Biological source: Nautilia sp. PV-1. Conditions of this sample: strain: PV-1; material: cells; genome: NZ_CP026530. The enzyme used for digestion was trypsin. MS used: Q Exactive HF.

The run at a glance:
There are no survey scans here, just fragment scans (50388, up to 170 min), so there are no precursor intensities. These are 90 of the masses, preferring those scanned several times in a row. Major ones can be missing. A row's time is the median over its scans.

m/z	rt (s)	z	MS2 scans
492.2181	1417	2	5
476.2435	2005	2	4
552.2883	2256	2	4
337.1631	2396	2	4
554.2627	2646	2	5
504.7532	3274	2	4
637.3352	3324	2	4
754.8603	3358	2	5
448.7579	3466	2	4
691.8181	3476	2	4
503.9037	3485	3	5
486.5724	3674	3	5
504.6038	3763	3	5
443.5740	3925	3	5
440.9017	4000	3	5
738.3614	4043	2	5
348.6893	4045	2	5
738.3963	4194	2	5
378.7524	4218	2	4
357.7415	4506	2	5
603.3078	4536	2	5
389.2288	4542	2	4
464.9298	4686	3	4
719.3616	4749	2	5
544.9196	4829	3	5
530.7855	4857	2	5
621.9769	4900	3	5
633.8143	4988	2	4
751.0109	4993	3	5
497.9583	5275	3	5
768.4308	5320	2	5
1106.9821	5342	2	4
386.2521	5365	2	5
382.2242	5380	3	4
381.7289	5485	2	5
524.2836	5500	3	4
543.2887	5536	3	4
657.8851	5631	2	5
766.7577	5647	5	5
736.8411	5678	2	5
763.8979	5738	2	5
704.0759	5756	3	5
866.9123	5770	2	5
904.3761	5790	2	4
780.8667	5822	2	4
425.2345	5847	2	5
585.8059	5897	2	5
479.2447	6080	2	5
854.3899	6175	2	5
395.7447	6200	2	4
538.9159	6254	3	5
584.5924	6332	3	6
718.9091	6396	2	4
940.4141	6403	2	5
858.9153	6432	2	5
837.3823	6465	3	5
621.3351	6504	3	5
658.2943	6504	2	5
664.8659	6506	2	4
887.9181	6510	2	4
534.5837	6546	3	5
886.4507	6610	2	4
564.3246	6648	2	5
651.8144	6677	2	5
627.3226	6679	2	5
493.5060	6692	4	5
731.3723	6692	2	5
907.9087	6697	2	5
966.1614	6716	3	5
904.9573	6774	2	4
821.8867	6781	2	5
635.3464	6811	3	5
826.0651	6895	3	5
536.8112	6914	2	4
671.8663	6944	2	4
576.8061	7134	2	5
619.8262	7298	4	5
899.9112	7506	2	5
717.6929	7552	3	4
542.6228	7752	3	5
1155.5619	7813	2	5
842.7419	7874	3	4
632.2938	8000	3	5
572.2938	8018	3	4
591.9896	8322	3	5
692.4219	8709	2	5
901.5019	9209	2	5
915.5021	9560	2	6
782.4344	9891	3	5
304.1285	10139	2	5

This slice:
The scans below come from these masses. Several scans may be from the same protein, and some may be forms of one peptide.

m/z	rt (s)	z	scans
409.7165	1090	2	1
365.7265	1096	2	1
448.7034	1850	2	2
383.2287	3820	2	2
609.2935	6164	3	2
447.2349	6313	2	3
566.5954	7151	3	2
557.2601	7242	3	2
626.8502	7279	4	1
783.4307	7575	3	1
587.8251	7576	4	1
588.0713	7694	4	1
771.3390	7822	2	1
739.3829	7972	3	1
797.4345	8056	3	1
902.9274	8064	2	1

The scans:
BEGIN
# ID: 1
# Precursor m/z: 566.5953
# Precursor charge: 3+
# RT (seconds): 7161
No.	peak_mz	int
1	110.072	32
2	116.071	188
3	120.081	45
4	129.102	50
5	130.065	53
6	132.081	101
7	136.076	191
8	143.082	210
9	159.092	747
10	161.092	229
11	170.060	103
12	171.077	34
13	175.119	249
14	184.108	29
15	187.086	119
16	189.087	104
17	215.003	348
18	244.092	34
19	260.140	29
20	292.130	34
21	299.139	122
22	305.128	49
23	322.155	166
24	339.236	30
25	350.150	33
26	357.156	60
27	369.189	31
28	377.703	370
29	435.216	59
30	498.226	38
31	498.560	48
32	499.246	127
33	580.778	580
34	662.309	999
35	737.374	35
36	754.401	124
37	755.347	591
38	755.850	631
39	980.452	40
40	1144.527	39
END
Explained peaks: none made
Putative IDs: no reliable match

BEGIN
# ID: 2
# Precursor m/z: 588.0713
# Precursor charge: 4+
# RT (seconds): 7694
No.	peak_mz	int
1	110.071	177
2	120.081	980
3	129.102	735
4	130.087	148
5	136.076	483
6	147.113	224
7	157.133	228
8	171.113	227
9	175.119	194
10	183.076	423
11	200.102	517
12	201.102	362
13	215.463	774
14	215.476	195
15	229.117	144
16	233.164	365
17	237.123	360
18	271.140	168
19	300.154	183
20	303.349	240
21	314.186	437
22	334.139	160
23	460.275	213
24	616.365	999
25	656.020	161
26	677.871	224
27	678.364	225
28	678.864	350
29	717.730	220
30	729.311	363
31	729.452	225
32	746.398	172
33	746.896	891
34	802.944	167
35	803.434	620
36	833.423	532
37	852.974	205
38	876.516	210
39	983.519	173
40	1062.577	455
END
Explained peaks: {"imm F": 120.08, "y14^2": 746.90, "y15^2": 803.43, "b2": 200.10, "b2-NH3": 183.08, "y13^2 M+1": 678.86, "y13^2": 678.36, "y16^2": 852.97, "y1": 175.12, "imm H": 110.07, "y18^2": 983.52, "b3": 271.14, "y18^3": 656.02}
Putative IDs:
- AQAIFNVLHGC[Carbamidomethyl]VN[Deamidated]RPGGVLLGR	65%
- AQAIFN[Deamidated]VLHGC[Carbamidomethyl]VNRPGGVLLGR	5%

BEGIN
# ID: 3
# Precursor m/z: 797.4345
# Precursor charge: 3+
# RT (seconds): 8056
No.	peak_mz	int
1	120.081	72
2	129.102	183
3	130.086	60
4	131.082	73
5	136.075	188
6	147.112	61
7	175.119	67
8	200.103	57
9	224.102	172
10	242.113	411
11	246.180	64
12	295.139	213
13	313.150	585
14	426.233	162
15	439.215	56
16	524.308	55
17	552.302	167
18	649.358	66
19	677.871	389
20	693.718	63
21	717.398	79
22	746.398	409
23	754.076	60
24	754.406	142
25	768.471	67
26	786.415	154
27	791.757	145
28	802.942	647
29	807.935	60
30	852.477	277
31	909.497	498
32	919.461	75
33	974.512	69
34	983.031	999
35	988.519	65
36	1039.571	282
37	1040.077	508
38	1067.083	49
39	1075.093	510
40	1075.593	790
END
Explained peaks: {"y18^2": 983.03, "y20^2 M+1": 1075.59, "y15^2": 802.94, "b3": 313.15, "y20^2": 1075.09, "y19^2 M+1": 1040.08, "y17^2": 909.50, "b2": 242.11, "y14^2": 746.40, "y13^2": 677.87, "y19^2": 1039.57, "y16^2": 852.48, "b3-H2O": 295.14, "b2-H2O": 224.10, "b4": 426.23, "b7": 786.42, "p-NH3^3": 791.76, "imm F": 120.08, "y18-NH3^2": 974.51, "y1": 175.12, "y8": 768.47, "y12^2": 649.36, "internal-QA": 200.10}
Putative IDs:
- [Acetyl]-AQAIFNVLHGC[Carbamidomethyl]VNRPGGVLLGR	80%

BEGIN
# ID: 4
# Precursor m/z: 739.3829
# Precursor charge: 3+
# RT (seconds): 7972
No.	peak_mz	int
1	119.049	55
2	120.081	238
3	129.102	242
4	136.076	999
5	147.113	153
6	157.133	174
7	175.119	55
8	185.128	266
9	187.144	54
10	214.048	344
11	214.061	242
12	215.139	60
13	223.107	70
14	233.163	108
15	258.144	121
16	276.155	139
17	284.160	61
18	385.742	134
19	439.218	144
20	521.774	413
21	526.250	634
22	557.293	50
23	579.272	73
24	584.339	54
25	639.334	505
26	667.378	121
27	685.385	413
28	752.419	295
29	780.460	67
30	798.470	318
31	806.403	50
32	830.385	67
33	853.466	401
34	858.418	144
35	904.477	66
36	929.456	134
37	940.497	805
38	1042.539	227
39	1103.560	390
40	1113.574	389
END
Explained peaks: {"imm Y": 136.08, "y8": 940.50, "y4": 526.25, "y5": 639.33, "b7": 685.39, "b10^2": 521.77, "y7": 853.47, "y9": 1103.56, "b11": 1113.57, "b8": 798.47, "y6": 752.42, "b2": 185.13, "y1-H2O": 129.10, "b10": 1042.54, "a2": 157.13, "y1": 147.11, "y3": 439.22, "y2": 276.16, "y2-H2O": 258.14, "b7-H2O": 667.38, "b8-H2O": 780.46, "b6-NH3^2": 284.16, "internal-TI": 215.14, "b6": 584.34, "internal-TI-CO": 187.14, "b11^2": 557.29}
Putative IDs:
- LAVKGDTIEDAYSTIISYEK	99%

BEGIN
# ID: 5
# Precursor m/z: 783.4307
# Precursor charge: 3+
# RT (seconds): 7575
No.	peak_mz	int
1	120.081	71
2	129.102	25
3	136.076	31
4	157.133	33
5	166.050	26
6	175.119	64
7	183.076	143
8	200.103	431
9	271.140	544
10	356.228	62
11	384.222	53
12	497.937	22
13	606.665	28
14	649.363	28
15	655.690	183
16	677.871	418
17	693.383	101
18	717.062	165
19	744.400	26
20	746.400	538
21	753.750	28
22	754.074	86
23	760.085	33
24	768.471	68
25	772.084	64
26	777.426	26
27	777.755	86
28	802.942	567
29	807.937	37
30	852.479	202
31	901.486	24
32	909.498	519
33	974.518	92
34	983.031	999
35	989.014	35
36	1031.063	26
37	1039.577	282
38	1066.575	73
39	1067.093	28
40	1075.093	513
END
Explained peaks: {"y18^2": 983.03, "y15^2": 802.94, "b3": 271.14, "y14^2": 746.40, "y17^2": 909.50, "y20^2": 1075.09, "b2": 200.10, "y13^2": 677.87, "y19^2": 1039.58, "y16^2": 852.48, "y20^3": 717.06, "b2-NH3": 183.08, "y19^3": 693.38, "y18-NH3^2": 974.52, "p-NH3^3": 777.76, "y20-NH3^2": 1066.58, "imm F": 120.08, "y8": 768.47, "y1": 175.12, "a4": 356.23, "b4": 384.22, "y12^2": 649.36, "y19-NH3^2": 1031.06, "p-H2O^3": 777.43, "b7": 744.40}
Putative IDs:
- AQAIFNVLHGC[Carbamidomethyl]VNRPGGVLLGR	99%

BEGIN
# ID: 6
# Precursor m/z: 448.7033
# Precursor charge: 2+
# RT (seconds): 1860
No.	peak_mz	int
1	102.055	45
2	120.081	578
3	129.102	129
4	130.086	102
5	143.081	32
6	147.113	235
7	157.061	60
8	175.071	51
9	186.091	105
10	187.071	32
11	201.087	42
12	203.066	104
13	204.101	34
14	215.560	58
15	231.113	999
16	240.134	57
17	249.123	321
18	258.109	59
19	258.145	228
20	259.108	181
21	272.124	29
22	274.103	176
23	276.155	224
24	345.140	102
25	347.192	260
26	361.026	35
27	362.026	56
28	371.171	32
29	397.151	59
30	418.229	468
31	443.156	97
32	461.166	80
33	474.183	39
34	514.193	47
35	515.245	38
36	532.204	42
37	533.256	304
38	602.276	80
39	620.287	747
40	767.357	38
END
Explained peaks: {"y6": 620.29, "imm F": 120.08, "y4": 418.23, "a2": 249.12, "y5": 533.26, "y3": 347.19, "y1": 147.11, "y2-H2O": 258.15, "y2": 276.16, "b2-H2O": 259.11, "internal-SDA": 274.10, "y1-H2O": 129.10, "internal-SD": 203.07, "y1-NH3": 130.09, "internal-SDAA": 345.14, "b4-H2O": 461.17, "y6-H2O": 602.28, "internal-DAA": 258.11, "internal-SD-CO": 175.07, "a1": 102.06, "b5-H2O": 532.20, "internal-AE": 201.09, "y7": 767.36, "y5-H2O": 515.25, "internal-AA": 143.08, "internal-DA": 187.07, "internal-AAE": 272.12}
Putative IDs:
- EFSDAAEK	99%

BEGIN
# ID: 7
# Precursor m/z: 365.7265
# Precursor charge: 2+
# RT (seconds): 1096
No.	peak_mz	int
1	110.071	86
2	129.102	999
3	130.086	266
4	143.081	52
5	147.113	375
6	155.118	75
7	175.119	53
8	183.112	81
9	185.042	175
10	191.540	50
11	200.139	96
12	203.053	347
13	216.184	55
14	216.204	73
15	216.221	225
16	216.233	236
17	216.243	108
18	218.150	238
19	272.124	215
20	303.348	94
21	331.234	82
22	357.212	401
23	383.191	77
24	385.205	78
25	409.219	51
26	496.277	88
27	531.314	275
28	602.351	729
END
Explained peaks: {"y1-H2O": 129.10, "y6": 602.35, "p-NH3^2": 357.21, "y1": 147.11, "y5": 531.31, "y1-NH3": 130.09, "y2": 218.15, "internal-AAE": 272.12, "b2": 200.14, "b5-NH3": 496.28, "y3": 331.23, "b2-NH3": 183.11, "internal-AAEI": 385.21, "b4-NH3": 383.19, "internal-AA": 143.08}
Putative IDs:
- KAAEIAK	99%

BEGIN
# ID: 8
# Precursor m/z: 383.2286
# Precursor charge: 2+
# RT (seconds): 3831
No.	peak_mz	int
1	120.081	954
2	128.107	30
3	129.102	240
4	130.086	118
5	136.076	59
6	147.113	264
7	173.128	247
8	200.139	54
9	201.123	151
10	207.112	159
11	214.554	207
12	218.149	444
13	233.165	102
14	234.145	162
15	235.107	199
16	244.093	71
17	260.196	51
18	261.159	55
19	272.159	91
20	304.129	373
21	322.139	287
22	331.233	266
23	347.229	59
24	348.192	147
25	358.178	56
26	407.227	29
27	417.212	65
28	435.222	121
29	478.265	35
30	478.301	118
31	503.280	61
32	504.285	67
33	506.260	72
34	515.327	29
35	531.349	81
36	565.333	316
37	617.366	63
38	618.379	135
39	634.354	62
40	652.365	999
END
Explained peaks: {"y6": 652.37, "imm F": 120.08, "y2": 218.15, "internal-SSF-H2O": 304.13, "y5": 565.33, "internal-SSF": 322.14, "y3": 331.23, "y1": 147.11, "a2": 173.13, "y1-H2O": 129.10, "internal-SF": 235.11, "internal-SF-CO": 207.11, "b2": 201.12, "internal-SFL": 348.19, "b4": 435.22, "y4": 478.30, "y1-NH3": 130.09, "internal-FL-CO": 233.17, "b4-H2O": 417.21, "y6-H2O": 634.35, "internal-FL": 261.16, "y2-H2O": 200.14, "a4": 407.23}
Putative IDs:
- ISSFLAK	95%

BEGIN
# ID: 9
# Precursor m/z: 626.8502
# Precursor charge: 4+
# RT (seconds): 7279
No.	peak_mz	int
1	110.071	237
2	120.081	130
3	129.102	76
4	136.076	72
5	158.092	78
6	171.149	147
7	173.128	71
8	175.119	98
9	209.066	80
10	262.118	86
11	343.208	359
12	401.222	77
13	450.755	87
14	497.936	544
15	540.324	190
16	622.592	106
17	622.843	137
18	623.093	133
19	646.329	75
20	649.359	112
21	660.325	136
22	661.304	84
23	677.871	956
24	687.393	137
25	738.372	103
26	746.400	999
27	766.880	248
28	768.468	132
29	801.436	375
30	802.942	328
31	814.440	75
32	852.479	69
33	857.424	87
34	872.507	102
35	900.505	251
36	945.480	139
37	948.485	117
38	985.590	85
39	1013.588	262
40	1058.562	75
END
Compared with scan 5, this peptide measures about 156.10 Da heavier. Shared peaks include scan 5's y1, y8, y12^2, y13^2, y14^2, y15^2 and y16^2. Shifted by that mass: scan 5's b4 to 540.32 (b5 here), b7 to 900.51 (b8 here).
Explained peaks: {"y14^2": 746.40, "y13^2": 677.87, "y14^3": 497.94, "b7": 801.44, "y15^2": 802.94, "b9": 1013.59, "b8": 900.51, "imm H": 110.07, "b5": 540.32, "b6": 687.39, "p-NH3^4 M+1": 622.84, "p-NH3^4 M+2": 623.09, "y8": 768.47, "imm F": 120.08, "y12^2": 649.36, "p-NH3^4": 622.59, "a8": 872.51, "y1": 175.12, "b8^2": 450.76, "internal-FN": 262.12, "a9": 985.59, "y1-NH3": 158.09, "b7^2": 401.22, "y16^2": 852.48}
Putative IDs:
- RAQAIFNVLHGC[Carbamidomethyl]VNRPGGVLLGR	90%

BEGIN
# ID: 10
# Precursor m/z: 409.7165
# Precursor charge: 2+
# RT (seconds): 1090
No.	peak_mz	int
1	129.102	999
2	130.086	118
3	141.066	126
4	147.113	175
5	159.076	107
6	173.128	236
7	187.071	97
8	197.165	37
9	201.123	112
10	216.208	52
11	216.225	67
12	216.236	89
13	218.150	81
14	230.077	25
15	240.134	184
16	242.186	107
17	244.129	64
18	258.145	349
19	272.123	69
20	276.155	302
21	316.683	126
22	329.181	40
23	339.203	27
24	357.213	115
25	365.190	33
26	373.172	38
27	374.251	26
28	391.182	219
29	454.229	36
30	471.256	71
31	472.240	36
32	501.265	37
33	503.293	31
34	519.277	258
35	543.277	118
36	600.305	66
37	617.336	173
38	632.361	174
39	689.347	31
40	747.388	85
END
Explained peaks: {"y1-H2O": 129.10, "y2-H2O": 258.15, "y2": 276.16, "y4": 519.28, "y3": 391.18, "y1": 147.11, "y5": 632.36, "y5^2": 316.68, "b5": 543.28, "y1-NH3": 130.09, "internal-DIK": 357.21, "a2": 159.08, "internal-IK": 242.19, "b2": 187.07, "y6": 747.39, "internal-KD": 244.13, "y3-H2O": 373.17, "y4-H2O": 501.27, "internal-DIKD": 472.24, "y6-H2O^2": 365.19}
Putative IDs:
- ADIKDEK	99%

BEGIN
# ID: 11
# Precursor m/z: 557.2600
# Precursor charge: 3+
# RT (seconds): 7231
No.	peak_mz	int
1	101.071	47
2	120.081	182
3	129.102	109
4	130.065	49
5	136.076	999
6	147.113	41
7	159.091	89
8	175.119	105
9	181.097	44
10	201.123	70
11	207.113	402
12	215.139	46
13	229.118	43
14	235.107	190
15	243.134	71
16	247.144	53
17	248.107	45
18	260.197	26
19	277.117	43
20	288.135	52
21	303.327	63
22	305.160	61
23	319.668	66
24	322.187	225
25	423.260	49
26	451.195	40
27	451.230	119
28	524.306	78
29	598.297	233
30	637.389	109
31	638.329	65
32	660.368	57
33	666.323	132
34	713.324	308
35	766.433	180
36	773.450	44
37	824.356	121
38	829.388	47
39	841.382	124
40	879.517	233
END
Explained peaks: none made
Putative IDs: unknown

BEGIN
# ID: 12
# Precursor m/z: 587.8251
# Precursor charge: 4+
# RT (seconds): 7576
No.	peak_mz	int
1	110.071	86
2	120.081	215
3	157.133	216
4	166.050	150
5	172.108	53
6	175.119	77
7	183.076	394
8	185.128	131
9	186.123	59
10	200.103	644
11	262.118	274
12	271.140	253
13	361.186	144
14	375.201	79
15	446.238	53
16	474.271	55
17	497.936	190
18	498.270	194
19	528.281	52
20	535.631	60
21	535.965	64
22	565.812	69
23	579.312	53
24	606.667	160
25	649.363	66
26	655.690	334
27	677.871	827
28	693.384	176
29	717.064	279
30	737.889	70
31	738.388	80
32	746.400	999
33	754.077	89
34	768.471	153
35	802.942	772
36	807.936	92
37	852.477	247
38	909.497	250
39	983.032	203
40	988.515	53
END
Same neutral mass as scan 5, in a different charge state and at about the same time. The peaks in common include scan 5's y13^2, y14^2, y15^2, y16^2, y17^2, y18^2, y19^3 and y20^3.
Explained peaks: {"y14^2": 746.40, "y13^2": 677.87, "y15^2": 802.94, "b2": 200.10, "b2-NH3": 183.08, "y18^3": 655.69, "y20^3": 717.06, "internal-FN": 262.12, "b3": 271.14, "y17^2": 909.50, "y16^2": 852.48, "internal-AI-CO": 157.13, "imm F": 120.08, "y18^2": 983.03, "y14^3 M+1": 498.27, "y14^3": 497.94, "y19^3": 693.38, "y17^3": 606.67, "y8": 768.47, "internal-FNV": 361.19, "internal-AI": 185.13, "imm H": 110.07, "y14-NH3^2 M+1": 738.39, "internal-IFN": 375.20, "y1": 175.12, "y14-NH3^2": 737.89, "y12^2": 649.36, "y15^3 M+1": 535.97, "y15^3": 535.63, "internal-IFNV": 474.27, "internal-AIFN": 446.24, "a2": 172.11}
Putative IDs:
- AQAIFNVLHGC[Carbamidomethyl]VNRPGGVLLGR	99%

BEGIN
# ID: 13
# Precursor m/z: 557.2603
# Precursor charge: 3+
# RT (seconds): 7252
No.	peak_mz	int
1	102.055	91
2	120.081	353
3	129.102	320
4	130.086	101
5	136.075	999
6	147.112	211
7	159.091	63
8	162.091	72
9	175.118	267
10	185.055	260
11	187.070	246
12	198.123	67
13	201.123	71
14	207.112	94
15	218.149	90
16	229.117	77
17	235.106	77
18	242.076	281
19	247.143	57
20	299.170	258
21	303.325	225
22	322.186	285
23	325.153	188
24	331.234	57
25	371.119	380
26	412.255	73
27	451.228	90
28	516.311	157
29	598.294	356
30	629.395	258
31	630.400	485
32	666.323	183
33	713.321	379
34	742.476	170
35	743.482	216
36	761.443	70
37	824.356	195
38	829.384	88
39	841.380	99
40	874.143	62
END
Explained peaks: none made
Putative IDs: unidentified

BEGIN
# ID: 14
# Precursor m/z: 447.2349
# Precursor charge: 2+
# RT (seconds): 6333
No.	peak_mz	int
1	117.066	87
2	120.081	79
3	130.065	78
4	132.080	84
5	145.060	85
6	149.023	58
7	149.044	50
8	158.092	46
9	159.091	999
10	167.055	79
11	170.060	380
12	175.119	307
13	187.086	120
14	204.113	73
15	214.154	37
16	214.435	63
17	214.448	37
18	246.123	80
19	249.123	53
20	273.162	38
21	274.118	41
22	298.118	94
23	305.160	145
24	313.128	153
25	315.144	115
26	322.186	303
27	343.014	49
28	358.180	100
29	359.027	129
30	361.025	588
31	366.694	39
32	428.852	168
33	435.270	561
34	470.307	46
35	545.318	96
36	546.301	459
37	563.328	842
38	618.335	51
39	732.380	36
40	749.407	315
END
Explained peaks: {"imm W": 159.09, "y4": 563.33, "y3": 435.27, "y4-NH3": 546.30, "y5": 749.41, "y1": 175.12, "y2": 322.19, "b3-H2O": 313.13, "y2-NH3": 305.16, "internal-WQ": 315.14, "y4-H2O": 545.32, "a2": 117.07, "b2": 145.06, "internal-SW-CO": 246.12, "imm F": 120.08, "y1-NH3": 158.09, "internal-SW": 274.12, "y5-NH3^2": 366.69, "y5-NH3": 732.38}
Putative IDs:
- GSWQIFR	99%

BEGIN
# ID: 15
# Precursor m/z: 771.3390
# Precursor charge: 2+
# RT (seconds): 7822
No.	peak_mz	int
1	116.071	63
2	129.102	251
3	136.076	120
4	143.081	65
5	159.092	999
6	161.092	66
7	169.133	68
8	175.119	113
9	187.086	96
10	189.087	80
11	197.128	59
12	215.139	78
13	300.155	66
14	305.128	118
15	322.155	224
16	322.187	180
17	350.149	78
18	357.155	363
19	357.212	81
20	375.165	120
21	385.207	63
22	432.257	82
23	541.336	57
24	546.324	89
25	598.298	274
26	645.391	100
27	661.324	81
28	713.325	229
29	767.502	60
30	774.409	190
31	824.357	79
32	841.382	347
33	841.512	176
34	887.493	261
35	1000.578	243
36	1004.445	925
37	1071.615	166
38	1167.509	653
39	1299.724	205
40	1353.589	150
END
Explained peaks: none made
Putative IDs: no confident match

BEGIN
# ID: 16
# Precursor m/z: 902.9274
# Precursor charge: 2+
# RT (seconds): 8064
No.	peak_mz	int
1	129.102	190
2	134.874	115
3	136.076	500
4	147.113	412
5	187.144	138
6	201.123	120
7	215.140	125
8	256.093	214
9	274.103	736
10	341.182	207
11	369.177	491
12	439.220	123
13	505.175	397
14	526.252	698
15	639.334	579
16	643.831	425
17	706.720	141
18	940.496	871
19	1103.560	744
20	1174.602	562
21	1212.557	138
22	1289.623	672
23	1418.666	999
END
Relative to scan 4, this peptide measures about 411.29 Da lighter. Recurring here: scan 4's y1, y3, y4, y5, y8 and y9. Moved by the same mass: scan 4's b7 to 274.10 (b3 here).
Explained peaks: {"y12": 1418.67, "y8": 940.50, "y9": 1103.56, "b3": 274.10, "y4": 526.25, "y11": 1289.62, "y5": 639.33, "y10": 1174.60, "imm Y": 136.08, "b4-H2O": 369.18, "y1": 147.11, "b3-H2O": 256.09, "y1-H2O": 129.10, "internal-TI-CO": 187.14, "internal-TI": 215.14, "y3": 439.22, "internal-IS": 201.12}
Putative IDs:
- GDTIEDAYSTIISYEK	99%

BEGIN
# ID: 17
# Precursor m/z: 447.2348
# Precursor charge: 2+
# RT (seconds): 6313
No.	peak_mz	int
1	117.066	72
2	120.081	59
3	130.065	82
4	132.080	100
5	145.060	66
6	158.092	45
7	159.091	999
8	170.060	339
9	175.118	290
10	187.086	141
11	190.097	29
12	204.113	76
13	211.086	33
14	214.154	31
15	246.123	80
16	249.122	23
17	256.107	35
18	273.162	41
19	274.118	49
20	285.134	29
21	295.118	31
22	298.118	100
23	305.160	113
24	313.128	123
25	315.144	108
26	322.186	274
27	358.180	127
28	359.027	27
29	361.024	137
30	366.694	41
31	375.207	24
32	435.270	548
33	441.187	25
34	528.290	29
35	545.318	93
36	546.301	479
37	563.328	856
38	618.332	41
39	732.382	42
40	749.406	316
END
The same precursor as scan 14 and at about the same time. The peaks in common include scan 14's b2, y1, y2, y3, y4 and y5.
Explained peaks: {"imm W": 159.09, "y4": 563.33, "y3": 435.27, "y4-NH3": 546.30, "y5": 749.41, "y1": 175.12, "y2": 322.19, "b3-H2O": 313.13, "y2-NH3": 305.16, "internal-WQ": 315.14, "y4-H2O": 545.32, "internal-SW-CO": 246.12, "a2": 117.07, "b2": 145.06, "imm F": 120.08, "internal-SW": 274.12, "y1-NH3": 158.09, "y5-NH3": 732.38, "y5-NH3^2": 366.69, "internal-SW-H2O": 256.11, "b4-H2O": 441.19, "y5^2": 375.21}
Putative IDs:
- GSWQIFR	99%

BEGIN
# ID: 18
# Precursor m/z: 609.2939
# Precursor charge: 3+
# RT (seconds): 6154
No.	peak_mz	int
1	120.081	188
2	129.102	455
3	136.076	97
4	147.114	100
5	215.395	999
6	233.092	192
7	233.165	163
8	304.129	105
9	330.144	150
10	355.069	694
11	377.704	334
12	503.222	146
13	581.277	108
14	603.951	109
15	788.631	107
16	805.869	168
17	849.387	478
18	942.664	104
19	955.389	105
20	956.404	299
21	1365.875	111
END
Explained peaks: none made
Putative IDs: no reliable match

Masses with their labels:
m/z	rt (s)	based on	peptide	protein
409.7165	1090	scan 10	ADIKDEK	Polysulfide reductase chain A (B9L6C0)
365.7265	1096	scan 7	KAAEIAK	Polysulfide reductase chain A (B9L6C0)
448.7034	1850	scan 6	EFSDAAEK	Polysulfide reductase chain A (B9L6C0)
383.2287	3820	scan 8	ISSFLAK	Phosphate transport system protein PhoU (B9L7X2)
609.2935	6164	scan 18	unknown	-
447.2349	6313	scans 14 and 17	GSWQIFR	Polysulfide reductase chain A (B9L6C0)
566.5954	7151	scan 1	unknown	-
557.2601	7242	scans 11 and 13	unknown	-
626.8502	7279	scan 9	RAQAIFNVLHGC[Carbamidomethyl]VNRPGGVLLGR	Polysulfide reductase chain A (B9L6C0)
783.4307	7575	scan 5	AQAIFNVLHGC[Carbamidomethyl]VNRPGGVLLGR	Polysulfide reductase chain A (B9L6C0)
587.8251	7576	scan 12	AQAIFNVLHGC[Carbamidomethyl]VNRPGGVLLGR	Polysulfide reductase chain A (B9L6C0)
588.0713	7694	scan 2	AQAIFNVLHGC[Carbamidomethyl]VN[Deamidated]RPGGVLLGR (uncertain)	Polysulfide reductase chain A (B9L6C0), if the peptide is right
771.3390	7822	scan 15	unknown	-
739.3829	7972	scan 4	LAVKGDTIEDAYSTIISYEK	Phosphate transport system protein PhoU (B9L7X2)
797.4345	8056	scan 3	[Acetyl]-AQAIFNVLHGC[Carbamidomethyl]VNRPGGVLLGR (uncertain)	Polysulfide reductase chain A (B9L6C0), if the peptide is right
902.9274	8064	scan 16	GDTIEDAYSTIISYEK	Phosphate transport system protein PhoU (B9L7X2)

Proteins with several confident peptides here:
- Scans 4, 8 and 16: 3 peptides of Phosphate transport system protein PhoU (NAMH_0307, B9L7X2, Nautilia profundicola). These scans cover residues 71-77 and 112-131 of its 186 residues.
- Scans 5, 6, 7, 9, 10, 12, 14 and 17: 6 peptides of Polysulfide reductase chain A (NAMH_1518, B9L6C0, Nautilia profundicola). These scans cover residues 339-346, 370-392, 432-438, 604-610 and 654-660 of its 884 residues. Scans 2 and 3 may belong here too.